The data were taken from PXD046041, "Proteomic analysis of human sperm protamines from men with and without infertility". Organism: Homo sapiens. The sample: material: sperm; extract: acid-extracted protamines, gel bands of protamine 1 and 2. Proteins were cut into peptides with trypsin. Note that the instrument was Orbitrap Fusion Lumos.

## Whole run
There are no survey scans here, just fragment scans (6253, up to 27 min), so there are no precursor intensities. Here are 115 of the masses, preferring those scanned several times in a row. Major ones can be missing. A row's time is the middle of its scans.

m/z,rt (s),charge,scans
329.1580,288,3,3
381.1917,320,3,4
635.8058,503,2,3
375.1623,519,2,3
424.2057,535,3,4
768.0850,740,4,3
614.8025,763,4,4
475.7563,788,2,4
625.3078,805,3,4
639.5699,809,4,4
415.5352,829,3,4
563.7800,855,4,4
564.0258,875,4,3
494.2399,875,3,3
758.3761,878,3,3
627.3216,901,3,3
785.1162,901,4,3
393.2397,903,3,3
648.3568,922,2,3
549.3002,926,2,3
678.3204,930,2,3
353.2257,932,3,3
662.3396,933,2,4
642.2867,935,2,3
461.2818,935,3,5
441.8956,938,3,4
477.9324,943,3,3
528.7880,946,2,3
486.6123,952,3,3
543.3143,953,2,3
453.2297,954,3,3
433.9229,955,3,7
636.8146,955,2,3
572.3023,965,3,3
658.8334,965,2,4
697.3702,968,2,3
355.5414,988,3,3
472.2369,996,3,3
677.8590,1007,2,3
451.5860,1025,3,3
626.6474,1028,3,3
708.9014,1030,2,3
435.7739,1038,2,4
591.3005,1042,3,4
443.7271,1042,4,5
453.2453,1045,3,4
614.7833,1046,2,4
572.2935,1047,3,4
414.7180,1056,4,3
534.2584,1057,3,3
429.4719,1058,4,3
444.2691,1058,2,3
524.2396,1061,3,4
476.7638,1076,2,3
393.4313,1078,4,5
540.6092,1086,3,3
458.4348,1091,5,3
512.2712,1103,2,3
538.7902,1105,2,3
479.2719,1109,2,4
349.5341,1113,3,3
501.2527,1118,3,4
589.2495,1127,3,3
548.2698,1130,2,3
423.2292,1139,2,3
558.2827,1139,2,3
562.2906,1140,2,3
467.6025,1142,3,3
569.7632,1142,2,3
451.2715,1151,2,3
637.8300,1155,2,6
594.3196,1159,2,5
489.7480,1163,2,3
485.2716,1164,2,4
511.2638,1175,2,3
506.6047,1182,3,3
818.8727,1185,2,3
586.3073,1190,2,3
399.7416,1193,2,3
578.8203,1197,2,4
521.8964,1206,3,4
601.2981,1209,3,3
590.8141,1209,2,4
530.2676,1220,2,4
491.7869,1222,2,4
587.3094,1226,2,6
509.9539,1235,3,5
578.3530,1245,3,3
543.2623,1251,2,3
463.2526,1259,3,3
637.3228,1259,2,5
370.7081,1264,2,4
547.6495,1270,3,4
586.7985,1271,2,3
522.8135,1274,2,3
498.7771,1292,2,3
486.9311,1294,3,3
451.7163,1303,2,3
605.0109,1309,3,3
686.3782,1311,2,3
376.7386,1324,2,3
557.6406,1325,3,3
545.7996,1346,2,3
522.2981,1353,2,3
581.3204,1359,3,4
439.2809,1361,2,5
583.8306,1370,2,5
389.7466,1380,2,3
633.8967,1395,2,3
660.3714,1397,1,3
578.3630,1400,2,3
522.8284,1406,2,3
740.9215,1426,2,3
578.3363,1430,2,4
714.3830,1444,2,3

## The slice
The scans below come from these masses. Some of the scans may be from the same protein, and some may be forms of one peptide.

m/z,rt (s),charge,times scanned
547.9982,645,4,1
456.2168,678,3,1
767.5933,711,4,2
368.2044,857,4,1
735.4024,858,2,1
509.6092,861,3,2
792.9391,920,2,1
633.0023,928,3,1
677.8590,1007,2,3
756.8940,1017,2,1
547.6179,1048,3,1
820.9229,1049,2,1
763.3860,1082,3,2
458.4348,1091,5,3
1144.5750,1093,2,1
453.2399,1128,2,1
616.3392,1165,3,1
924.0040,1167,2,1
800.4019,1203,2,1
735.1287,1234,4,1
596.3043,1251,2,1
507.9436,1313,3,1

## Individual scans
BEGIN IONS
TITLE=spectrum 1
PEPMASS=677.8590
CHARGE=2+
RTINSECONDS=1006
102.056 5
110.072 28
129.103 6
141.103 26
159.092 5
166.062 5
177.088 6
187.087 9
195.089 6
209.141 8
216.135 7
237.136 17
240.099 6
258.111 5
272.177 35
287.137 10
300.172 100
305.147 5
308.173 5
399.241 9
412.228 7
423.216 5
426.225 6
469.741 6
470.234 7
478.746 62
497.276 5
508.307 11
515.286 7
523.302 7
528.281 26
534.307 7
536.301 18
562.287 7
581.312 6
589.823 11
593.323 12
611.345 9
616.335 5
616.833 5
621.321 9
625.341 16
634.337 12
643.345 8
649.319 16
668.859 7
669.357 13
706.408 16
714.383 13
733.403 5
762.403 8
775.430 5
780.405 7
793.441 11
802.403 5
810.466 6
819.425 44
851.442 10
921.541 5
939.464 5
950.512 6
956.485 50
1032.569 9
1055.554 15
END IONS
Annotated peaks:
| m/z | ion |
|---|---|
| 102.056 | immonium E |
| 110.072 | immonium H |
| 159.092 | immonium W |
| 177.088 | y2 |
| 195.089 | internal HG |
| 209.141 | internal VH-CO |
| 216.135 | internal SK |
| 237.136 | internal VH |
| 240.099 | internal EQ-H2O |
| 258.111 | internal EQ |
| 272.177 | a2 |
| 287.137 | y3-H2O |
| 300.172 | b2 |
| 305.147 | y3 |
| 308.173 | internal HGL |
| 399.241 | b3 |
| 423.216 | internal WVH |
| 469.741 | y9-H2O++ |
| 470.234 | y9-NH3++ |
| 478.746 | y9++ |
| 508.307 | a4 |
| 528.281 | y10++ |
| 536.301 | b4 |
| 562.287 | y5 |
| 581.312 | b10-NH3++ |
| 589.823 | b10++ |
| 593.323 | b5 |
| 616.335 | b11-H2O++ |
| 616.833 | b11-NH3++ |
| 621.321 | y11++ |
| 625.341 | b11++ |
| 649.319 | y6 |
| 668.859 | p-H2O++ |
| 706.408 | b6 |
| 762.403 | y7 |
| 775.430 | b7-H2O |
| 793.441 | b7 |
| 802.403 | y8-NH3 |
| 819.425 | y8 |
| 921.541 | b8 |
| 939.464 | y9-NH3 |
| 956.485 | y9 |
| 1032.569 | b9-H2O |
| 1055.554 | y10 |
Sequence: LWVHGLSKEQAS, 99%
From: Semenogelin-2 (SEMG2, Q02383)

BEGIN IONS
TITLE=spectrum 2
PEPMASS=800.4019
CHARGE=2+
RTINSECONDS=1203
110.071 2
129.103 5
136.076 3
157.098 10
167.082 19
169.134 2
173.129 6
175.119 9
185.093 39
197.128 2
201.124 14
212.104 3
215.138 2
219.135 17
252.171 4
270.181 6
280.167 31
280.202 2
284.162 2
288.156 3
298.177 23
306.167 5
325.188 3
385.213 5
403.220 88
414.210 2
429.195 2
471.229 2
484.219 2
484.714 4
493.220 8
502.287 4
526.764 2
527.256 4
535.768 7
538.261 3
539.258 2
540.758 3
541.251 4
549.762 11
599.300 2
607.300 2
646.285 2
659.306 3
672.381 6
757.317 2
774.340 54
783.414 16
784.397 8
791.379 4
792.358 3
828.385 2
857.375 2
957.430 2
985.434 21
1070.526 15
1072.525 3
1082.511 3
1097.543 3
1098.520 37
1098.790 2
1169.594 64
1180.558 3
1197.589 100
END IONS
Annotated peaks:
| m/z | ion |
|---|---|
| 157.098 | internal PS-CO |
| 167.082 | internal PS-H2O |
| 169.134 | internal VP-CO |
| 185.093 | internal PS |
| 197.128 | internal VP |
| 201.124 | y2-H2O |
| 212.104 | internal PN |
| 219.135 | y2 |
| 280.167 | internal PSI-H2O |
| 284.162 | internal VPS |
| 288.156 | y3-H2O |
| 298.177 | internal PSI |
| 306.167 | y3 |
| 325.188 | internal PNL |
| 385.213 | y4-H2O |
| 403.220 | y4 |
| 484.219 | b10-H2O++ |
| 484.714 | b10-NH3++ |
| 493.220 | b10++ |
| 502.287 | y5 |
| 540.758 | b11-H2O++ |
| 541.251 | b11-NH3++ |
| 549.762 | b11++ |
| 599.300 | b12++ |
| 659.306 | b7 |
| 757.317 | b8-NH3 |
| 774.340 | b8 |
| 985.434 | b10 |
| 1070.526 | y10 |
| 1098.520 | b11 |
| 1169.594 | a12 |
| 1180.558 | b12-NH3 |
| 1197.589 | b12 |
Sequence: GASGTREDPNLVPSIS, 99%
From: Cytochrome c oxidase subunit 5B, mitochondrial (COX5B, P10606)

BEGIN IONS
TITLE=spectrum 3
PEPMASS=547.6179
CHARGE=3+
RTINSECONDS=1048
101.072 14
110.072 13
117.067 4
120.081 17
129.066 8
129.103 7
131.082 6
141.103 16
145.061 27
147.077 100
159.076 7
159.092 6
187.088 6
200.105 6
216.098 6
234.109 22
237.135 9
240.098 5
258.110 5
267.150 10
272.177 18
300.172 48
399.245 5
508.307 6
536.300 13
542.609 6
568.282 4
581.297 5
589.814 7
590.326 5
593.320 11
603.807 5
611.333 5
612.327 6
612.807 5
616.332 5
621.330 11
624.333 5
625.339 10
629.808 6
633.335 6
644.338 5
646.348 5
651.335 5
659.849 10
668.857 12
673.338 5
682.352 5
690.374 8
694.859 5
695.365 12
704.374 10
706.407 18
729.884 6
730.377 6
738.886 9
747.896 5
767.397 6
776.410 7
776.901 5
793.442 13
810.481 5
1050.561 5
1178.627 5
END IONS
Relative to scan 1, the neutral mass is about 286.13 Da heavier. Shared peaks include scan 1's b2, b3, b4, b5, b6, b7, b10++ and b11++.
Annotated peaks:
| m/z | ion |
|---|---|
| 101.072 | immonium Q |
| 110.072 | immonium H |
| 117.067 | internal SG-CO |
| 129.066 | y2-H2O |
| 131.082 | internal AS-CO |
| 145.061 | internal SG |
| 147.077 | y2 |
| 159.076 | internal AS |
| 159.092 | immonium W |
| 200.105 | internal QA |
| 216.098 | y3-H2O |
| 234.109 | y3 |
| 237.135 | internal VH |
| 240.098 | internal EQ-H2O |
| 258.110 | internal EQ |
| 272.177 | a2 |
| 300.172 | b2 |
| 399.245 | b3 |
| 508.307 | a4 |
| 536.300 | b4 |
| 589.814 | b10++ |
| 593.320 | b5 |
| 612.807 | y13-H2O++ |
| 616.332 | b11-H2O++ |
| 625.339 | b11++ |
| 659.849 | b12-H2O++ |
| 668.857 | b12++ |
| 695.365 | b13-H2O++ |
| 704.374 | b13++ |
| 706.407 | b6 |
| 738.886 | b14-H2O++ |
| 747.896 | b14++ |
| 767.397 | b15-H2O++ |
| 776.410 | b15++ |
| 793.442 | b7 |
| 1178.627 | b10 |
Sequence: LWVHGLSKEQASASGA, 99%
From: Semenogelin-2 (SEMG2, Q02383)

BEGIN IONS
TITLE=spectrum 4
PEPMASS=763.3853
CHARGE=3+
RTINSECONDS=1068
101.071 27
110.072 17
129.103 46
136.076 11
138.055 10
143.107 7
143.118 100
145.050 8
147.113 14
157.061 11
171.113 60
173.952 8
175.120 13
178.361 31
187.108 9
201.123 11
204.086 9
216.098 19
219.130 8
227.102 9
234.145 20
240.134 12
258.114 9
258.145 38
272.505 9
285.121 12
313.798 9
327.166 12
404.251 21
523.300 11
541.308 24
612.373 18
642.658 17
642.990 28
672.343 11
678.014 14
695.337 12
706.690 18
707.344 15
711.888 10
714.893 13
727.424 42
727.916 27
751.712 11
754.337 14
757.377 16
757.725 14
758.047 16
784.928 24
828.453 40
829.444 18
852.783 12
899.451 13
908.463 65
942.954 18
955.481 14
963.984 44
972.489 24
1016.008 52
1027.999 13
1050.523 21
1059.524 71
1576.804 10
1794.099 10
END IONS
Annotated peaks:
| m/z | ion |
|---|---|
| 101.071 | immonium Q |
| 110.072 | immonium H |
| 129.103 | y1-H2O |
| 143.118 | a2 |
| 147.113 | y1 |
| 171.113 | b2 |
| 201.123 | internal LS |
| 216.098 | internal SQ |
| 234.145 | y2 |
| 240.134 | b3-H2O |
| 258.145 | b3 |
| 327.166 | b4-H2O |
| 404.251 | y4 |
| 523.300 | y5-H2O |
| 541.308 | y5 |
| 612.373 | y10++ |
| 706.690 | y18+++ |
| 727.424 | y12++ |
| 757.377 | p-H2O+++ |
| 784.928 | y13++ |
| 828.453 | y14++ |
| 899.451 | y15-H2O++ |
| 908.463 | y15++ |
| 942.954 | b16++ |
| 963.984 | y16-NH3++ |
| 972.489 | y16++ |
| 1016.008 | y17++ |
| 1027.999 | b18++ |
| 1050.523 | y18-H2O++ |
| 1059.524 | y18++ |
Sequence: GLSSQC[+57.0215]SN[+0.9840]TEKRLWVHGLSK, 95%
From: Semenogelin-2 (SEMG2, Q02383)

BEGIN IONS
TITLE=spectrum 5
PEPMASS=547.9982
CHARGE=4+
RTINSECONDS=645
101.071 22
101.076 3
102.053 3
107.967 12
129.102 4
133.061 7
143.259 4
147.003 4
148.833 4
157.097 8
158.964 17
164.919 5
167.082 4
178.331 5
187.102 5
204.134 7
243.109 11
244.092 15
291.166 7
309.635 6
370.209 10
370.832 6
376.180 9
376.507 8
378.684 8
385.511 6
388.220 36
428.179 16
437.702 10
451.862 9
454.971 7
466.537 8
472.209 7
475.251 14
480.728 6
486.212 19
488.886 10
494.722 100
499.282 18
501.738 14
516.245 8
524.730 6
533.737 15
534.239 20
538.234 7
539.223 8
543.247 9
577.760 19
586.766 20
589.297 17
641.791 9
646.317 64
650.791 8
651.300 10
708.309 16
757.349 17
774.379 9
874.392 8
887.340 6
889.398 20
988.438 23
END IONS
Annotated peaks:
| m/z | ion |
|---|---|
| 101.071 | immonium Q |
| 129.102 | y1-H2O |
| 204.134 | y2 |
| 243.109 | b3 |
| 244.092 | internal QD |
| 291.166 | y3 |
| 370.209 | y4-H2O |
| 378.684 | y8-H2O++ |
| 388.220 | y4 |
| 428.179 | internal PSQD |
| 437.702 | b9++ |
| 475.251 | y5 |
| 486.212 | b10-NH3++ |
| 494.722 | b10++ |
| 534.239 | b16+++ |
| 543.247 | b11++ |
| 577.760 | b12-H2O++ |
| 586.766 | b12++ |
| 589.297 | y6 |
| 641.791 | b13-H2O++ |
| 646.317 | y7 |
| 650.791 | b13++ |
| 708.309 | b14++ |
| 757.349 | y8-NH3 |
| 774.379 | y8 |
| 874.392 | b9 |
| 889.398 | y9 |
| 988.438 | b10 |
Sequence: GGQAHHGTQNPSQDQGNSPSGK, 99%
From: Semenogelin-2 (SEMG2, Q02383)

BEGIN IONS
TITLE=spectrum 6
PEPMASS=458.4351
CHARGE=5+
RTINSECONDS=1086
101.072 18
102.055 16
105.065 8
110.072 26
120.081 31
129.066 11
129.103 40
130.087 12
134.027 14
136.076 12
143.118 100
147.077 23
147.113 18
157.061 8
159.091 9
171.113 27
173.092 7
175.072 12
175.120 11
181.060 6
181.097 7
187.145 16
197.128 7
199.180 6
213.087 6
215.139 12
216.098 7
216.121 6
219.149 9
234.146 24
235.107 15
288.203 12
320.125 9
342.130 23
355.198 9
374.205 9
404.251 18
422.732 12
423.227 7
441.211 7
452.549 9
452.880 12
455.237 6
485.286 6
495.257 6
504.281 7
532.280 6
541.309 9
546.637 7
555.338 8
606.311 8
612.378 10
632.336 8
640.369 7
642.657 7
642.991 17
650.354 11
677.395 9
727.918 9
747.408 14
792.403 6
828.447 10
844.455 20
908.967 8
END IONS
Same neutral mass as scan 4, in a different charge state and at about the same time. The peaks in common include scan 4's b2, y1, y2, y4, y5, y10++ and y14++.
Annotated peaks:
| m/z | ion |
|---|---|
| 101.072 | immonium Q |
| 102.055 | immonium E |
| 110.072 | immonium H |
| 129.103 | y1-H2O |
| 130.087 | y1-NH3 |
| 143.118 | a2 |
| 147.113 | y1 |
| 159.091 | immonium W |
| 171.113 | b2 |
| 234.146 | y2 |
| 404.251 | y4 |
| 485.286 | y12+++ |
| 541.309 | y5 |
| 555.338 | internal RLWV |
| 612.378 | y10++ |
| 828.447 | y14++ |
Sequence: GLSSQC[+57.0215]SN[+0.9840]TEKRLWVHGLSK, 50%
From: Semenogelin-2 (SEMG2, Q02383), if the peptide is right

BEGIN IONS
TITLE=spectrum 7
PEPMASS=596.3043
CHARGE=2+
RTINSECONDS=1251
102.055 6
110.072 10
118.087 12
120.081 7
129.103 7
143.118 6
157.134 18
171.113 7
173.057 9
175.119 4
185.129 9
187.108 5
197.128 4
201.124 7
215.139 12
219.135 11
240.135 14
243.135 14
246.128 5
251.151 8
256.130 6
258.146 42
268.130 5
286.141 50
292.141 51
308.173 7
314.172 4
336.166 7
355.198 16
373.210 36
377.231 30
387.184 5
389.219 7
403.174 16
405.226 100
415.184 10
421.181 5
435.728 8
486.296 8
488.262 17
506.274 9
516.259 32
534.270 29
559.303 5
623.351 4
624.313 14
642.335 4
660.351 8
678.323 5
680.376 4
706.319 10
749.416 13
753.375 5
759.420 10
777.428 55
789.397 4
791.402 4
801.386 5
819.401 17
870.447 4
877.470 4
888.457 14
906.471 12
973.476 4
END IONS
Annotated peaks:
| m/z | ion |
|---|---|
| 102.055 | immonium E |
| 110.072 | immonium H |
| 118.087 | y1 |
| 143.118 | internal GI-CO |
| 171.113 | internal GI |
| 173.057 | b2 |
| 201.124 | y2-H2O |
| 215.139 | internal IE-CO |
| 219.135 | y2 |
| 243.135 | internal IE |
| 251.151 | internal HI |
| 256.130 | internal PGT |
| 258.146 | a3 |
| 268.130 | b3-H2O |
| 286.141 | b3 |
| 292.141 | internal PGH |
| 308.173 | internal GHI |
| 355.198 | y4-H2O |
| 373.210 | y4 |
| 389.219 | y8++ |
| 405.226 | internal PGHI |
| 415.184 | b4 |
| 421.181 | internal EPGH |
| 486.296 | y5 |
| 559.303 | internal PGHIPG |
| 623.351 | y6 |
| 678.323 | a7 |
| 680.376 | y7 |
| 706.319 | b7 |
| 759.420 | y8-H2O |
| 777.428 | y8 |
| 801.386 | b8-H2O |
| 819.401 | b8 |
| 888.457 | y9-H2O |
| 906.471 | y9 |
| 973.476 | b10 |
Sequence: DGIEPGHIPGTV, 99%
From: 3-mercaptopyruvate sulfurtransferase (MPST, P25325)

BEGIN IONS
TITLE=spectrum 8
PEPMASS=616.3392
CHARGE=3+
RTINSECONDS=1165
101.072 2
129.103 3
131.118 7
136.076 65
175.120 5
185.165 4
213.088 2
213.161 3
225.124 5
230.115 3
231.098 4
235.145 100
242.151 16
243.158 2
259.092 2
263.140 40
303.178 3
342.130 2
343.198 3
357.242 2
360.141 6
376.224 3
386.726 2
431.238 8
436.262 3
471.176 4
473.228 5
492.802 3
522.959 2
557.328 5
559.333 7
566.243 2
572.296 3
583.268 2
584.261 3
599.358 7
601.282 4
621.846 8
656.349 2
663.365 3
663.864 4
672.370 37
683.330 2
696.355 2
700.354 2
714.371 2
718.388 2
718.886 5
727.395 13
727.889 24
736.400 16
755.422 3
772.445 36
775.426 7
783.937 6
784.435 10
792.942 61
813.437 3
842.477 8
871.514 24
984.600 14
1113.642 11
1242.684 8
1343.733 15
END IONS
Annotated peaks:
| m/z | ion |
|---|---|
| 101.072 | immonium Q |
| 136.076 | immonium Y |
| 175.120 | y1 |
| 185.165 | internal VL-CO |
| 213.088 | internal TE-H2O |
| 213.161 | internal VL |
| 230.115 | internal QT |
| 231.098 | internal TE |
| 235.145 | a2 |
| 242.151 | internal LQ |
| 259.092 | internal EE |
| 263.140 | b2 |
| 303.178 | y2 |
| 342.130 | internal TEE-H2O |
| 343.198 | internal LQT |
| 360.141 | internal TEE |
| 376.224 | b3 |
| 386.726 | y6++ |
| 431.238 | y3 |
| 436.262 | y7++ |
| 473.228 | internal TEEL |
| 492.802 | y8++ |
| 557.328 | y9++ |
| 559.333 | y4 |
| 621.846 | y10++ |
| 656.349 | y5-NH3 |
| 663.365 | y11-H2O++ |
| 663.864 | y11-H2O++ isotope |
| 672.370 | y11++ |
| 727.395 | y12-H2O++ |
| 727.889 | y12-NH3++ |
| 736.400 | y12++ |
| 755.422 | y6-NH3 |
| 772.445 | y6 |
| 783.937 | y13-H2O++ |
| 784.435 | y13-NH3++ |
| 792.942 | y13++ |
| 842.477 | y14++ |
| 871.514 | y7 |
| 984.600 | y8 |
| 1113.642 | y9 |
| 1242.684 | y10 |
| 1343.733 | y11 |
Sequence: YVLQTEELVVNKQQR, 99%
From: Semenogelin-2 (SEMG2, Q02383)

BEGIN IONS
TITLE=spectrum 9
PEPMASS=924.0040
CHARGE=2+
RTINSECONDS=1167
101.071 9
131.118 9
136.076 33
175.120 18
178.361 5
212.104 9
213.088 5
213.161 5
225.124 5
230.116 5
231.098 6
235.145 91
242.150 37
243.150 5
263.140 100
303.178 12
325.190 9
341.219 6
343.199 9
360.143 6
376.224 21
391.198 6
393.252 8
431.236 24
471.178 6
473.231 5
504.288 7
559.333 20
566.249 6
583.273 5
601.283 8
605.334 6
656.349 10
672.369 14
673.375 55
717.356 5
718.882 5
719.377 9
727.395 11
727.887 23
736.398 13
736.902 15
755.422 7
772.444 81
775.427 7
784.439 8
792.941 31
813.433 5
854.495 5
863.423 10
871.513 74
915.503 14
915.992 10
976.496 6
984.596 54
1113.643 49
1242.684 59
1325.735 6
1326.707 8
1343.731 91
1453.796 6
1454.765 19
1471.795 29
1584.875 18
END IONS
Same neutral mass as scan 8, in a different charge state and at about the same time. The peaks in common include scan 8's y7, y8, y9, y10, y11, y11++, y12++ and y13++.
Annotated peaks:
| m/z | ion |
|---|---|
| 101.071 | immonium Q |
| 136.076 | immonium Y |
| 175.120 | y1 |
| 212.104 | internal QT-H2O |
| 213.088 | internal TE-H2O |
| 213.161 | internal VL |
| 230.116 | internal QT |
| 231.098 | internal TE |
| 235.145 | a2 |
| 242.150 | internal LQ |
| 263.140 | b2 |
| 303.178 | y2 |
| 325.190 | internal LQT-H2O |
| 341.219 | internal VLQ |
| 343.199 | internal LQT |
| 360.143 | internal TEE |
| 376.224 | b3 |
| 431.236 | y3 |
| 504.288 | b4 |
| 559.333 | y4 |
| 605.334 | b5 |
| 656.349 | y5-NH3 |
| 672.369 | y11++ |
| 673.375 | y5 |
| 727.395 | y12-H2O++ |
| 727.887 | y12-NH3++ |
| 736.398 | y12++ |
| 736.902 | y12++ isotope |
| 755.422 | y6-NH3 |
| 772.444 | y6 |
| 792.941 | y13++ |
| 854.495 | y7-NH3 |
| 863.423 | b7 |
| 871.513 | y7 |
| 915.503 | p-NH3++ |
| 976.496 | b8 |
| 984.596 | y8 |
| 1113.643 | y9 |
| 1242.684 | y10 |
| 1326.707 | y11-NH3 |
| 1343.731 | y11 |
| 1454.765 | y12-NH3 |
| 1471.795 | y12 |
| 1584.875 | y13 |
Sequence: YVLQTEELVVNKQQR, 99%
From: Semenogelin-2 (SEMG2, Q02383)

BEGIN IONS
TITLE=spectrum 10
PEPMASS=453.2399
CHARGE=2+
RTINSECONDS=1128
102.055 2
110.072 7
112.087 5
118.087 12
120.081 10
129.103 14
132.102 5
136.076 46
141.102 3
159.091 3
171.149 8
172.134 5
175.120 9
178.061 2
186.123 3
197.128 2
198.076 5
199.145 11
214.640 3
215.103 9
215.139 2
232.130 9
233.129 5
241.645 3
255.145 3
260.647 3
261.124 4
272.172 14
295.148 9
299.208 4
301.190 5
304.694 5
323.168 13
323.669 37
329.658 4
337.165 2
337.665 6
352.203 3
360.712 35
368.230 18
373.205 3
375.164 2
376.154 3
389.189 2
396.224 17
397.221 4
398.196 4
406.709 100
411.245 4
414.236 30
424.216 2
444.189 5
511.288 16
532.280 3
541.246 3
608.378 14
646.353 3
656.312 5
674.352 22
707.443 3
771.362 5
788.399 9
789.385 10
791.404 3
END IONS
Annotated peaks:
| m/z | ion |
|---|---|
| 118.087 | y1 |
| 136.076 | immonium Y |
| 186.123 | b2 |
| 215.103 | y2-NH3 |
| 232.130 | y2 |
| 299.208 | b3 |
| 375.164 | internal PYN |
| 376.154 | internal DPY |
| 396.224 | b4-H2O |
| 414.236 | b4 |
| 511.288 | b5 |
| 646.353 | a6 |
| 674.352 | b6 |
| 771.362 | b7-NH3 |
| 788.399 | b7 |
Sequence: KGLDPYNV, 99%
From: Cytochrome c oxidase subunit 5B, mitochondrial (COX5B, P10606)

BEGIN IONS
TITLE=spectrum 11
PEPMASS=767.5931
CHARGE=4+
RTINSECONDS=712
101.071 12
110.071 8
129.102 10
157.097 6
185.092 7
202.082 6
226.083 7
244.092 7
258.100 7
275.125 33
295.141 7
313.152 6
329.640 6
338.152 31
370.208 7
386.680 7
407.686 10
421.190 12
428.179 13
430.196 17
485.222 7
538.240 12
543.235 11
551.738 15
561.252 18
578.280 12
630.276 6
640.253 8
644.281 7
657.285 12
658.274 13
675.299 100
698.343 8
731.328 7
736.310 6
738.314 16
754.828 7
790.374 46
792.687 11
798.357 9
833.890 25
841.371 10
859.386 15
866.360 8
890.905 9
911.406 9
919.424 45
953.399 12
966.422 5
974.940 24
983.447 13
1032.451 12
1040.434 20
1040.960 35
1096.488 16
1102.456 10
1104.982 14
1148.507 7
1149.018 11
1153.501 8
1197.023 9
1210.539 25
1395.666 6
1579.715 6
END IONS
Annotated peaks:
| m/z | ion |
|---|---|
| 101.071 | immonium Q |
| 110.071 | immonium H |
| 129.102 | y1-H2O |
| 157.097 | internal PS-CO |
| 185.092 | internal PS |
| 202.082 | internal NS |
| 244.092 | internal QD |
| 275.125 | b2 |
| 295.141 | internal PSQ-H2O |
| 313.152 | internal PSQ |
| 329.640 | b6-NH3++ |
| 338.152 | b6++ |
| 370.208 | internal PSGK |
| 386.680 | b7++ |
| 421.190 | b8-H2O++ |
| 428.179 | internal PSQD |
| 430.196 | b8++ |
| 485.222 | b9-H2O++ |
| 543.235 | b5-H2O |
| 551.738 | b10++ |
| 561.252 | b5 |
| 578.280 | y5 |
| 644.281 | b12++ |
| 657.285 | b6-H2O |
| 658.274 | b6-NH3 |
| 675.299 | b6 |
| 698.343 | y13++ |
| 736.310 | b14-NH3++ |
| 738.314 | y6 |
| 790.374 | y15++ |
| 798.357 | y23+++ |
| 833.890 | y16++ |
| 841.371 | b8-H2O |
| 859.386 | b8 |
| 866.360 | y7 |
| 890.905 | y17++ |
| 919.424 | y18++ |
| 953.399 | y8 |
| 974.940 | y19-NH3++ |
| 983.447 | y19++ |
| 1032.451 | y20-NH3++ |
| 1040.434 | y9 |
| 1040.960 | y20++ |
| 1096.488 | y21-NH3++ |
| 1102.456 | b10 |
| 1104.982 | y21++ |
| 1148.507 | y22++ |
| 1149.018 | y22++ isotope |
| 1153.501 | y10 |
| 1197.023 | y23++ |
| 1210.539 | y11 |
| 1395.666 | y13 |
| 1579.715 | y15 |
Sequence: HHGTQNPSQDQGNSPSGKGLSSQC[+57.0215]SNTEK, 99%
From: Semenogelin-2 (SEMG2, Q02383)

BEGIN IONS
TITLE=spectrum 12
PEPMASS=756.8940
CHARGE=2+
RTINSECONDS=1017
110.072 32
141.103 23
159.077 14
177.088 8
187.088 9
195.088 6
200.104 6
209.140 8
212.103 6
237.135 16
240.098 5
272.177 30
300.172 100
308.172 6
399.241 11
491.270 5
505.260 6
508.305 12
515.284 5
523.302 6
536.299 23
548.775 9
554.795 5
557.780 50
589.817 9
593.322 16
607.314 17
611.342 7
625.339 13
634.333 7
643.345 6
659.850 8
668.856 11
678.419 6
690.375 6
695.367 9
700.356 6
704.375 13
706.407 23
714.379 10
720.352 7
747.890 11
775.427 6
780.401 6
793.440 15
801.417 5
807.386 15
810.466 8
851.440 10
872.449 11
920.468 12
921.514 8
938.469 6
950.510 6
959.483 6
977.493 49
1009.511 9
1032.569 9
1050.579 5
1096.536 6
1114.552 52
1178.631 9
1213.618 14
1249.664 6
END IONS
Against scan 3, the neutral mass is about 128.06 Da lighter. The peaks in common include that scan's b5, b6, b7, b10, b10++, b11++, b12++ and b13++.
Annotated peaks:
| m/z | ion |
|---|---|
| 110.072 | immonium H |
| 159.077 | y2-H2O |
| 177.088 | y2 |
| 195.088 | internal HG |
| 200.104 | internal QA |
| 209.140 | internal VH-CO |
| 237.135 | internal VH |
| 272.177 | a2 |
| 300.172 | b2 |
| 308.172 | internal HGL |
| 399.241 | b3 |
| 508.305 | a4 |
| 536.299 | b4 |
| 548.775 | y11-H2O++ |
| 557.780 | y11++ |
| 589.817 | b10++ |
| 593.322 | b5 |
| 607.314 | y12++ |
| 625.339 | b11++ |
| 659.850 | b12-H2O++ |
| 668.856 | b12++ |
| 695.367 | b13-H2O++ |
| 700.356 | y13++ |
| 704.375 | b13++ |
| 706.407 | b6 |
| 720.352 | y7 |
| 747.890 | p-H2O++ |
| 775.427 | b7-H2O |
| 793.440 | b7 |
| 807.386 | y8 |
| 920.468 | y9 |
| 959.483 | y10-H2O |
| 977.493 | y10 |
| 1032.569 | b9-H2O |
| 1050.579 | b9 |
| 1096.536 | y11-H2O |
| 1114.552 | y11 |
| 1178.631 | b10 |
| 1213.618 | y12 |
| 1249.664 | b11 |
Sequence: LWVHGLSKEQASAS, 99%
From: Semenogelin-2 (SEMG2, Q02383)

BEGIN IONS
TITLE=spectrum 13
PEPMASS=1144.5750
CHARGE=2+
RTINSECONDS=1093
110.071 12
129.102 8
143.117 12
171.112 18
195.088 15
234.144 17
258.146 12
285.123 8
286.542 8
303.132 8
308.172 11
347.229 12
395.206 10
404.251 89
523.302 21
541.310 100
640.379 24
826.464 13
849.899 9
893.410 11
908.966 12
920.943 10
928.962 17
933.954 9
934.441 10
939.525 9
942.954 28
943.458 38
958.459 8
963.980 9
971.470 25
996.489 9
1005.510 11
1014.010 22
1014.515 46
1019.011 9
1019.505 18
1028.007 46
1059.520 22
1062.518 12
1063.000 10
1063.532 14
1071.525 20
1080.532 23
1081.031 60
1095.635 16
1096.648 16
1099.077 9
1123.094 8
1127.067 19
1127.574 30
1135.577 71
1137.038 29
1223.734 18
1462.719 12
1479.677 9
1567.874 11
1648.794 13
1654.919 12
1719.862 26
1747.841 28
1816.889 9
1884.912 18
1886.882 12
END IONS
The same neutral mass as scan 4, at another charge and at about the same time. A modification may sit on another residue here, which would move the fragments between the two sites. Recurring here: that scan's b2, b3, b16++, b18++, y2, y4, y5 and y18++.
Annotated peaks:
| m/z | ion |
|---|---|
| 110.071 | immonium H |
| 129.102 | y1-H2O |
| 143.117 | a2 |
| 171.112 | b2 |
| 195.088 | internal HG |
| 234.144 | y2 |
| 258.146 | b3 |
| 303.132 | internal SNT |
| 308.172 | internal HGL |
| 347.229 | y3 |
| 395.206 | internal HGLS |
| 404.251 | y4 |
| 523.302 | y5-H2O |
| 541.310 | y5 |
| 640.379 | y6 |
| 826.464 | y7 |
| 933.954 | b16-H2O++ |
| 934.441 | b16-NH3++ |
| 939.525 | y8 |
| 942.954 | b16++ |
| 943.458 | b16++ isotope |
| 963.980 | y16-NH3++ |
| 971.470 | b17++ |
| 1019.011 | b18-H2O++ |
| 1019.505 | b18-NH3++ |
| 1028.007 | b18++ |
| 1059.520 | y18++ |
| 1062.518 | b19-H2O++ |
| 1063.000 | b19-NH3++ |
| 1071.525 | b19++ |
| 1095.635 | y9 |
| 1096.648 | y9 isotope |
| 1135.577 | p-H2O++ |
| 1223.734 | y10 |
| 1462.719 | b13 |
| 1567.874 | y13 |
| 1648.794 | b14 |
| 1654.919 | y14 |
| 1719.862 | a15 |
| 1747.841 | b15 |
| 1884.912 | b16 |
Sequence: GLSSQ[+0.9840]C[+57.0215]SNTEKRLWVHGLSK, 95%
From: Semenogelin-2 (SEMG2, Q02383)

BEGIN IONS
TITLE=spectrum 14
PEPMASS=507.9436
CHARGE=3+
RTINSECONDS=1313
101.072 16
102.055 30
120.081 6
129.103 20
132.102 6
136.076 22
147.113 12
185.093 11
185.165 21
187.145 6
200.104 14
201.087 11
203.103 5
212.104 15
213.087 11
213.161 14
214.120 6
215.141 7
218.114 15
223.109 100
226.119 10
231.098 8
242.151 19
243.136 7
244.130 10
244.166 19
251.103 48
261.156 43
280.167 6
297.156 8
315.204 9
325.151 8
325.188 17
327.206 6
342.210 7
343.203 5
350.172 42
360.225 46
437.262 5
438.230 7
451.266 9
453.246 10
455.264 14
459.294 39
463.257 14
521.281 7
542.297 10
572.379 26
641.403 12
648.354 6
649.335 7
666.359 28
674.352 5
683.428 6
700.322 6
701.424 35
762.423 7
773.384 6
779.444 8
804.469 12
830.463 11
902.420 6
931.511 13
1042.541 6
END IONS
Annotated peaks:
| m/z | ion |
|---|---|
| 101.072 | immonium Q |
| 102.055 | immonium E |
| 129.103 | y1-H2O |
| 136.076 | immonium Y |
| 147.113 | y1 |
| 185.165 | internal VL-CO |
| 203.103 | internal TE-CO |
| 213.087 | internal TE-H2O |
| 213.161 | internal VL |
| 214.120 | internal VN |
| 215.141 | internal EL-CO |
| 223.109 | a2 |
| 231.098 | internal TE |
| 242.151 | internal LQ |
| 243.136 | internal EL |
| 244.130 | y2-NH3 |
| 251.103 | b2 |
| 261.156 | y2 |
| 342.210 | y6-H2O++ |
| 343.203 | y3-NH3 |
| 350.172 | b3 |
| 360.225 | y3 |
| 459.294 | y4 |
| 463.257 | b4 |
| 521.281 | y9-H2O++ |
| 572.379 | y5 |
| 674.352 | b6-H2O |
| 701.424 | y6 |
| 830.463 | y7 |
| 931.511 | y8 |
| 1042.541 | y9-NH3 |
Sequence: SYVLQTEELVVNK, 99%
From: Semenogelin-2 (SEMG2, Q02383)

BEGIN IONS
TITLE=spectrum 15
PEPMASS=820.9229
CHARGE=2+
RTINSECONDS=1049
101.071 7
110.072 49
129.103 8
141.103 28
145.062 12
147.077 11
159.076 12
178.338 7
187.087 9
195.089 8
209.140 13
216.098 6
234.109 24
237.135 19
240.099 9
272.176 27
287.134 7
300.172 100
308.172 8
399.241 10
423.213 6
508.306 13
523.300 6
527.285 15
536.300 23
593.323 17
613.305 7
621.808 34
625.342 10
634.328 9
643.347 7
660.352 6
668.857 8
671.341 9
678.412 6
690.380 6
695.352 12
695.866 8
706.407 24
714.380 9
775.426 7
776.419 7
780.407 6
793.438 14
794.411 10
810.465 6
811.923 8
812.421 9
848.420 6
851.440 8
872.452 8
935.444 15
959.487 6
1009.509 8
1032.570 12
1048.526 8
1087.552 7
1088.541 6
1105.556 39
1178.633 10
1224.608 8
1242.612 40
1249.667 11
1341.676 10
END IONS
The same neutral mass as scan 3, at another charge and at about the same time. Shared peaks include that scan's b5, b6, b7, b10, b11++, b12++, y2 and y3.
Annotated peaks:
| m/z | ion |
|---|---|
| 101.071 | immonium Q |
| 110.072 | immonium H |
| 145.062 | internal SG |
| 147.077 | y2 |
| 159.076 | internal AS |
| 195.089 | internal HG |
| 209.140 | internal VH-CO |
| 216.098 | y3-H2O |
| 234.109 | y3 |
| 237.135 | internal VH |
| 272.176 | a2 |
| 287.134 | y4-H2O |
| 300.172 | b2 |
| 308.172 | internal HGL |
| 399.241 | b3 |
| 423.213 | internal WVH |
| 508.306 | a4 |
| 536.300 | b4 |
| 593.323 | b5 |
| 621.808 | y13++ |
| 625.342 | b11++ |
| 668.857 | b12++ |
| 671.341 | y14++ |
| 678.412 | a6 |
| 695.866 | b13-NH3++ |
| 706.407 | b6 |
| 775.426 | b7-H2O |
| 793.438 | b7 |
| 811.923 | p-H2O++ |
| 812.421 | p-NH3++ |
| 848.420 | y9 |
| 935.444 | y10 |
| 1032.570 | b9-H2O |
| 1048.526 | y11 |
| 1087.552 | y12-H2O |
| 1105.556 | y12 |
| 1178.633 | b10 |
| 1224.608 | y13-H2O |
| 1242.612 | y13 |
| 1249.667 | b11 |
| 1341.676 | y14 |
Sequence: LWVHGLSKEQASASGA, 99%
From: Semenogelin-2 (SEMG2, Q02383)

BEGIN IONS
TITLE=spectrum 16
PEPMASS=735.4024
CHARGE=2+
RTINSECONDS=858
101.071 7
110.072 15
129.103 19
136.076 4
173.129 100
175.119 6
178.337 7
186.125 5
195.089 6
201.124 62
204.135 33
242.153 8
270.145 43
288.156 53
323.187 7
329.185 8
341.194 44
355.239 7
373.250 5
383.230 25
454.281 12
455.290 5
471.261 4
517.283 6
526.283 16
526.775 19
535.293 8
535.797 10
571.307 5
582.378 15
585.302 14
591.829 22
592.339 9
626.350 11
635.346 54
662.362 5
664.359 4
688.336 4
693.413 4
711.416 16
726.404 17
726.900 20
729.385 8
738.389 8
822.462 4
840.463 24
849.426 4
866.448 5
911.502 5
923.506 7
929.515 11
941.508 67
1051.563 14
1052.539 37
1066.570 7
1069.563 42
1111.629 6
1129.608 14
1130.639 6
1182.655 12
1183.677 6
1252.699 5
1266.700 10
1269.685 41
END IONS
Annotated peaks:
| m/z | ion |
|---|---|
| 101.071 | immonium Q |
| 110.072 | immonium H |
| 129.103 | y1-H2O |
| 173.129 | a2 |
| 186.125 | y2-H2O |
| 195.089 | internal HG |
| 201.124 | b2 |
| 204.135 | y2 |
| 242.153 | internal IQ |
| 270.145 | b3-H2O |
| 288.156 | b3 |
| 329.185 | internal SIQ |
| 341.194 | y3 |
| 383.230 | b4-H2O |
| 454.281 | y4 |
| 471.261 | y8++ |
| 526.283 | y9-H2O++ |
| 526.775 | y9-NH3++ |
| 535.293 | y9++ |
| 535.797 | y9++ isotope |
| 582.378 | y5 |
| 591.829 | y10++ |
| 626.350 | y11-H2O++ |
| 635.346 | y11++ |
| 662.362 | b12++ |
| 693.413 | y6-H2O |
| 711.416 | y6 |
| 726.404 | p-H2O++ |
| 726.900 | p-NH3++ |
| 822.462 | y7-H2O |
| 840.463 | y7 |
| 923.506 | y8-H2O |
| 941.508 | y8 |
| 1051.563 | y9-H2O |
| 1052.539 | y9-NH3 |
| 1069.563 | y9 |
| 1129.608 | b10 |
| 1182.655 | y10 |
| 1269.685 | y11 |
Sequence: SISIQTEEKIHGK, 99%
From: Semenogelin-2 (SEMG2, Q02383)

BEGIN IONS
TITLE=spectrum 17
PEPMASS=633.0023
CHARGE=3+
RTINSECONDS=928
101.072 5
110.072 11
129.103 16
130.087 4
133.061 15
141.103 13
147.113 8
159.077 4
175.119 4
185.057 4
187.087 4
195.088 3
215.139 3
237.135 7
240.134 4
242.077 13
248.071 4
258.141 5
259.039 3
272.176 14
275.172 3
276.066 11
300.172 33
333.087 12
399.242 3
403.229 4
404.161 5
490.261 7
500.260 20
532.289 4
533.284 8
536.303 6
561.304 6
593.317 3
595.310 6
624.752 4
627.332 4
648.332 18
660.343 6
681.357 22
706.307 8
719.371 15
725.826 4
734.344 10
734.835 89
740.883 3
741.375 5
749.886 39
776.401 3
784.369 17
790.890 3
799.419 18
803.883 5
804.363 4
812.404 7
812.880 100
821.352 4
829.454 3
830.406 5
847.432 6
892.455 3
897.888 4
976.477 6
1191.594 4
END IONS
Against scan 3, this peptide measures about 256.15 Da heavier. The peaks in common include scan 3's b2, b3, b4, b5 and b15++. Moved by the same mass: that scan's y2 to 403.229 (y4 here), y3 to 490.261 (y5 here).
Annotated peaks:
| m/z | ion |
|---|---|
| 101.072 | immonium Q |
| 110.072 | immonium H |
| 129.103 | y1-H2O |
| 130.087 | y1-NH3 |
| 147.113 | y1 |
| 258.141 | y2-NH3 |
| 272.176 | a2 |
| 275.172 | y2 |
| 300.172 | b2 |
| 399.242 | b3 |
| 403.229 | y4 |
| 490.261 | y5 |
| 500.260 | y15+++ |
| 533.284 | y16+++ |
| 536.303 | b4 |
| 561.304 | y6 |
| 593.317 | b5 |
| 595.310 | y17+++ |
| 627.332 | p-NH3+++ |
| 648.332 | y7 |
| 660.343 | b12-NH3++ |
| 681.357 | y14++ |
| 719.371 | y8 |
| 740.883 | y15-H2O++ |
| 741.375 | y15-NH3++ |
| 749.886 | y15++ |
| 776.401 | b15++ |
| 799.419 | y16++ |
| 830.406 | y9-NH3 |
| 847.432 | y9 |
| 892.455 | y17++ |
| 976.477 | y10 |
| 1191.594 | y12 |
Sequence: LWVHGLSKEQASASGAQK, 99%
From: Semenogelin-2 (SEMG2, Q02383)

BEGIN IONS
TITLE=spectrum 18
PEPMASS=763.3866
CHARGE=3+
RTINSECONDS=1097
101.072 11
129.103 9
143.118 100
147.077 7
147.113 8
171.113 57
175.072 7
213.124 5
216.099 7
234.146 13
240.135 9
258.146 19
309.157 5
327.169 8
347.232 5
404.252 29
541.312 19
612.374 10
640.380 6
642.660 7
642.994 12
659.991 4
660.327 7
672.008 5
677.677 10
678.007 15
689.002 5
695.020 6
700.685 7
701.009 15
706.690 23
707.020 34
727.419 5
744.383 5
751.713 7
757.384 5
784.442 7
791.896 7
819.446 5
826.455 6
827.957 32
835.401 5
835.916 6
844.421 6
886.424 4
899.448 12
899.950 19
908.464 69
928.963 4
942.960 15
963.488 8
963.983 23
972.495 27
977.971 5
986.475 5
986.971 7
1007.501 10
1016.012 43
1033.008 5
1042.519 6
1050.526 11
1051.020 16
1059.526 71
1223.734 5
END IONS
The same neutral mass as scan 13, in a different charge state and at about the same time. Recurring here: that scan's y2, y3, y4, y5, y6, y7, y10 and y18++.
Annotated peaks:
| m/z | ion |
|---|---|
| 129.103 | y1-H2O |
| 143.118 | a2 |
| 147.077 | internal SS-CO |
| 147.113 | y1 |
| 171.113 | b2 |
| 175.072 | internal SS |
| 216.099 | internal NT |
| 234.146 | y2 |
| 240.135 | b3-H2O |
| 258.146 | b3 |
| 327.169 | b4-H2O |
| 347.232 | y3 |
| 404.252 | y4 |
| 541.312 | y5 |
| 612.374 | y10++ |
| 640.380 | y6 |
| 677.677 | y17+++ |
| 678.007 | y17+++ isotope |
| 706.690 | y18+++ |
| 707.020 | y18+++ isotope |
| 727.419 | y12++ |
| 744.383 | y19+++ |
| 757.384 | p-H2O+++ |
| 784.442 | y13++ |
| 819.446 | y14-NH3++ |
| 826.455 | y7 |
| 827.957 | y14++ |
| 942.960 | b16++ |
| 963.488 | y16-H2O++ |
| 963.983 | y16-NH3++ |
| 972.495 | y16++ |
| 1007.501 | y17-NH3++ |
| 1016.012 | y17++ |
| 1050.526 | y18-H2O++ |
| 1051.020 | y18-NH3++ |
| 1059.526 | y18++ |
| 1223.734 | y10 |
Sequence: GLSSQ[+0.9840]C[+57.0215]SNTEKRLWVHGLSK, 75%; alternatively GLSSQC[+57.0215]SN[+0.9840]TEKRLWVHGLSK, 20%
From: Semenogelin-2 (SEMG2, Q02383)

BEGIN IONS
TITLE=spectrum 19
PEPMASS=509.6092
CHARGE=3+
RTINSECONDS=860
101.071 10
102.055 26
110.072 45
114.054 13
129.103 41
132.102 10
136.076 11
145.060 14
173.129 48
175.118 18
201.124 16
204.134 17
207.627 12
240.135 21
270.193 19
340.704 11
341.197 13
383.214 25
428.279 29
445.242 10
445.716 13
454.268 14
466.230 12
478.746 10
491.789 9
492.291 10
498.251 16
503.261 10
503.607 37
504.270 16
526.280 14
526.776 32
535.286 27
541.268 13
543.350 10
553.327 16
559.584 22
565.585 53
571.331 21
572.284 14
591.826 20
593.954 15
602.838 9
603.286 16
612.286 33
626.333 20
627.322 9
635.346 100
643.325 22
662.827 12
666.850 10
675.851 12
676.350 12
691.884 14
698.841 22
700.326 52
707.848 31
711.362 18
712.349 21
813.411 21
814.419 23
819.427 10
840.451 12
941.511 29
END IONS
Against scan 16, this peptide measures about 57.02 Da heavier. Recurring here: that scan's y2, y3, y7, y8, y9++, y10++ and y11++.
Annotated peaks:
| m/z | ion |
|---|---|
| 101.071 | immonium Q |
| 102.055 | immonium E |
| 110.072 | immonium H |
| 129.103 | y1-H2O |
| 145.060 | b2 |
| 204.134 | y2 |
| 240.135 | b3-H2O |
| 341.197 | y3 |
| 454.268 | y4 |
| 503.607 | p-H2O+++ |
| 526.280 | y9-H2O++ |
| 526.776 | y9-NH3++ |
| 535.286 | y9++ |
| 591.826 | y10++ |
| 626.333 | y11-H2O++ |
| 635.346 | y11++ |
| 691.884 | y12++ |
| 840.451 | y7 |
| 941.511 | y8 |
Sequence: GSISIQTEEKIHGK, 99%
From: Semenogelin-2 (SEMG2, Q02383)

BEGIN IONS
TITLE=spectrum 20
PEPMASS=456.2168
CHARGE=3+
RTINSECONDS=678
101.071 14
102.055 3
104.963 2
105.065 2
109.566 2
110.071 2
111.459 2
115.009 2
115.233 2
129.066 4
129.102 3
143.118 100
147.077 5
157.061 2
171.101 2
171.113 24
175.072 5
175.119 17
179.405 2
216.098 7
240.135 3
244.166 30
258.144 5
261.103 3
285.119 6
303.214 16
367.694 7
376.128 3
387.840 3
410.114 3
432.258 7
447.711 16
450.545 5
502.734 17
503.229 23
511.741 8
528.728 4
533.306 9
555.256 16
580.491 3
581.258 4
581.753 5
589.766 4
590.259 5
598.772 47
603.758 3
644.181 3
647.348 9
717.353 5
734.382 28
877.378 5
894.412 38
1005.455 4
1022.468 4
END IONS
Compared with scan 4, the neutral mass is about 921.51 Da lighter. Shared peaks include scan 4's b2 and b3. Shifted by that mass, divided by the ion's charge: that scan's y14++ to 367.694 (y6++ here), y15++ to 447.711 (y7++ here), y16++ to 511.741 (y8++ here), y17++ to 555.256 (y9++ here), y18++ to 598.772 (y10++ here).
Annotated peaks:
| m/z | ion |
|---|---|
| 101.071 | immonium Q |
| 102.055 | immonium E |
| 143.118 | a2 |
| 147.077 | internal SS-CO |
| 157.061 | internal SS-H2O |
| 171.113 | b2 |
| 175.072 | internal SS |
| 175.119 | y1 |
| 216.098 | internal SQ |
| 240.135 | b3-H2O |
| 258.144 | b3 |
| 303.214 | y2 |
| 367.694 | y6++ |
| 376.128 | internal SQC[+57.0215] |
| 432.258 | y3 |
| 447.711 | y7++ |
| 450.545 | p-NH3+++ |
| 502.734 | y8-H2O++ |
| 503.229 | y8-NH3++ |
| 511.741 | y8++ |
| 533.306 | y4 |
| 555.256 | y9++ |
| 589.766 | y10-H2O++ |
| 590.259 | y10-NH3++ |
| 598.772 | y10++ |
| 647.348 | y5 |
| 717.353 | y6-NH3 |
| 734.382 | y6 |
| 877.378 | y7-NH3 |
| 894.412 | y7 |
| 1022.468 | y8 |
Sequence: GLSSQC[+57.0215]SNTEKR, 99%
From: Semenogelin-2 (SEMG2, Q02383)

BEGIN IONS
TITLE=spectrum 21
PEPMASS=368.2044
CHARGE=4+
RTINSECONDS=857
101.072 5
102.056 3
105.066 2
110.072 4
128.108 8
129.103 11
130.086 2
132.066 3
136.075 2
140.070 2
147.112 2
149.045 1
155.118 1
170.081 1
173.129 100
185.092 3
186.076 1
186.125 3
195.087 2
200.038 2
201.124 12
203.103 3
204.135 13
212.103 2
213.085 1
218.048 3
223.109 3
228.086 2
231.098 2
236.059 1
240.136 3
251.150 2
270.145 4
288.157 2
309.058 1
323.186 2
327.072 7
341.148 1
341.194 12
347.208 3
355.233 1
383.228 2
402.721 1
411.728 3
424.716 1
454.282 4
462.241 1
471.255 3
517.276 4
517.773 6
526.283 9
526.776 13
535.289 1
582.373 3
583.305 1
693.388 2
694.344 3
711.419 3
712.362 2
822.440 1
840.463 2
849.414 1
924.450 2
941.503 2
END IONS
The same neutral mass as scan 16, at another charge and at about the same time. Recurring here: that scan's y3, y4, y5, y6, y7, y8, y8++ and y9++.
Annotated peaks:
| m/z | ion |
|---|---|
| 101.072 | immonium Q |
| 102.056 | immonium E |
| 110.072 | immonium H |
| 129.103 | y1-H2O |
| 130.086 | y1-NH3 |
| 147.112 | y1 |
| 173.129 | a2 |
| 186.125 | y2-H2O |
| 195.087 | internal HG |
| 201.124 | b2 |
| 203.103 | internal TE-CO |
| 204.135 | y2 |
| 231.098 | internal TE |
| 251.150 | internal IH |
| 270.145 | b3-H2O |
| 288.157 | b3 |
| 323.186 | y3-H2O |
| 341.194 | y3 |
| 347.208 | y6-H2O++ |
| 383.228 | b4-H2O |
| 411.728 | y7-H2O++ |
| 454.282 | y4 |
| 471.255 | y8++ |
| 526.283 | y9-H2O++ |
| 526.776 | y9-NH3++ |
| 535.289 | y9++ |
| 582.373 | y5 |
| 583.305 | y10-NH3++ |
| 711.419 | y6 |
| 822.440 | y7-H2O |
| 840.463 | y7 |
| 941.503 | y8 |
Sequence: SISIQTEEKIHGK, 99%
From: Semenogelin-2 (SEMG2, Q02383)

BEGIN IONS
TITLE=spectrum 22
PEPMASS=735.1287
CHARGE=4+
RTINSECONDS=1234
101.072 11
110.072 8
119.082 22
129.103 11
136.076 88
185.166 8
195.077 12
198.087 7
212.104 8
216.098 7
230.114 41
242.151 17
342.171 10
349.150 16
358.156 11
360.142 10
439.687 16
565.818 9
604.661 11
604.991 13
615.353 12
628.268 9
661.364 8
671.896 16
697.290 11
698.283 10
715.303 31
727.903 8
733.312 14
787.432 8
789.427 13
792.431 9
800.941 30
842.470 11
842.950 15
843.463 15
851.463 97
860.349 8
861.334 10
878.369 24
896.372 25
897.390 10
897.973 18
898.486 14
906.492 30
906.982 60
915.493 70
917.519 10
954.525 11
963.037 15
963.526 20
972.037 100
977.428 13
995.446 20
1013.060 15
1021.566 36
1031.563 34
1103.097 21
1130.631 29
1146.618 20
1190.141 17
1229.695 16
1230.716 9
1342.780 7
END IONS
Annotated peaks:
| m/z | ion |
|---|---|
| 101.072 | immonium Q |
| 129.103 | y1-H2O |
| 136.076 | immonium Y |
| 198.087 | internal SQ-H2O |
| 212.104 | b2-H2O |
| 216.098 | internal SQ |
| 230.114 | b2 |
| 242.151 | internal LQ |
| 360.142 | internal TEE |
| 565.818 | y9++ |
| 615.353 | y10++ |
| 628.268 | b7-H2O |
| 661.364 | y5 |
| 671.896 | y11++ |
| 715.303 | b8-H2O |
| 727.903 | y12-NH3++ |
| 733.312 | b8 |
| 789.427 | y6 |
| 792.431 | y13-NH3++ |
| 800.941 | y13++ |
| 842.950 | y14-NH3++ |
| 851.463 | y14++ |
| 878.369 | b9-H2O |
| 896.372 | b9 |
| 906.492 | y15-H2O++ |
| 906.982 | y15-NH3++ |
| 915.493 | y15++ |
| 917.519 | y7 |
| 963.037 | y16-H2O++ |
| 963.526 | y16-NH3++ |
| 972.037 | y16++ |
| 977.428 | b10-H2O |
| 995.446 | b10 |
| 1013.060 | y17-NH3++ |
| 1021.566 | y17++ |
| 1031.563 | y8 |
| 1103.097 | y18++ |
| 1130.631 | y9 |
| 1146.618 | y19++ |
| 1190.141 | y20++ |
| 1229.695 | y10 |
| 1342.780 | y11 |
Sequence: TQGGSQSSYVLQTEELVVNKQQRETK, 99%
From: Semenogelin-2 (SEMG2, Q02383)

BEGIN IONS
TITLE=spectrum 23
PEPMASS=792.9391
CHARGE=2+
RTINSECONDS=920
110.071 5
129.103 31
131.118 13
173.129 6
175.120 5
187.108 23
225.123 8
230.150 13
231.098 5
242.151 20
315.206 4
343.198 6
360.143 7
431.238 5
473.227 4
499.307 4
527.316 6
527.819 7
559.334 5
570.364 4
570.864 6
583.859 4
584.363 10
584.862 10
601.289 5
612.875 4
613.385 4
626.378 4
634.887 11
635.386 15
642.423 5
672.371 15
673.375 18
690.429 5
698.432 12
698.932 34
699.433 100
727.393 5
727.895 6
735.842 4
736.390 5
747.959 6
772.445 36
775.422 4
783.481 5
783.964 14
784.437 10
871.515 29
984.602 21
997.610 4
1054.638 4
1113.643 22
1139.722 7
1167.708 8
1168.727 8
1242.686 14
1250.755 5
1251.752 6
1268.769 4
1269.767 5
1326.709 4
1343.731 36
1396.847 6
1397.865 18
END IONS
Compared with scan 9, this peptide measures about 262.13 Da lighter. The peaks in common include scan 9's y5, y6, y7, y8, y9, y10, y11 and y11++. Moved by the same mass: scan 9's b4 to 242.151 (b2 here), b5 to 343.198 (b3 here), b7 to 601.289 (b5 here).
Annotated peaks:
| m/z | ion |
|---|---|
| 175.120 | y1 |
| 225.123 | b2-NH3 |
| 242.151 | b2 |
| 315.206 | a3 |
| 343.198 | b3 |
| 360.143 | internal TEE |
| 431.238 | y3 |
| 473.227 | internal TEEL |
| 559.334 | y4 |
| 601.289 | b5 |
| 672.371 | y11++ |
| 673.375 | y5 |
| 727.393 | y12-H2O++ |
| 727.895 | y12-H2O++ isotope |
| 772.445 | y6 |
| 871.515 | y7 |
| 984.602 | y8 |
| 1113.643 | y9 |
| 1242.686 | y10 |
| 1326.709 | y11-NH3 |
| 1343.731 | y11 |
Sequence: LQTEELVVNKQQR, 99%
From: Semenogelin-2 (SEMG2, Q02383)

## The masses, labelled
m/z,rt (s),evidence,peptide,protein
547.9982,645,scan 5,GGQAHHGTQNPSQDQGNSPSGK,SEMG2
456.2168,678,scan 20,GLSSQC[+57.0215]SNTEKR,SEMG2
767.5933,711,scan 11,HHGTQNPSQDQGNSPSGKGLSSQC[+57.0215]SNTEK,SEMG2
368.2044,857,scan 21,SISIQTEEKIHGK,SEMG2
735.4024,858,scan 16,SISIQTEEKIHGK,SEMG2
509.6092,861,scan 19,GSISIQTEEKIHGK,SEMG2
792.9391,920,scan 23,LQTEELVVNKQQR,SEMG2
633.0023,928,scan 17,LWVHGLSKEQASASGAQK,SEMG2
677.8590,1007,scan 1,LWVHGLSKEQAS,SEMG2
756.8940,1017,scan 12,LWVHGLSKEQASAS,SEMG2
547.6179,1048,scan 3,LWVHGLSKEQASASGA,SEMG2
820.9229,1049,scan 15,LWVHGLSKEQASASGA,SEMG2
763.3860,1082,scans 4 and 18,GLSSQC[+57.0215]SN[+0.9840]TEKRLWVHGLSK,SEMG2
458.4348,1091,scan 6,GLSSQC[+57.0215]SN[+0.9840]TEKRLWVHGLSK (uncertain),"SEMG2, if the peptide is right"
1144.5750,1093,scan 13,GLSSQ[+0.9840]C[+57.0215]SNTEKRLWVHGLSK,SEMG2
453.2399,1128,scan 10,KGLDPYNV,COX5B
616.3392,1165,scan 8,YVLQTEELVVNKQQR,SEMG2
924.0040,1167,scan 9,YVLQTEELVVNKQQR,SEMG2
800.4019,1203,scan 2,GASGTREDPNLVPSIS,COX5B
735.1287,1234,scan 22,TQGGSQSSYVLQTEELVVNKQQRETK,SEMG2
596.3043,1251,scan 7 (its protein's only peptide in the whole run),DGIEPGHIPGTV,MPST (rests on one peptide)
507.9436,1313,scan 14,SYVLQTEELVVNK,SEMG2

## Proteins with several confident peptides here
- Scans 1, 3, 4, 5, 8, 9, 11, 12, 13, 14, 15, 16, 17, 18, 19, 20, 21, 22 and 23: 14 peptides of Semenogelin-2 (SEMG2, Q02383). These scans cover residues 132-183, 186-211 and 312-325 of its 582 residues. Scan 6 may belong here too.
- Scans 2 and 10: 2 peptides of Cytochrome c oxidase subunit 5B, mitochondrial (COX5B, P10606). These scans cover residues 57-64 and 69-84 of its 129 residues.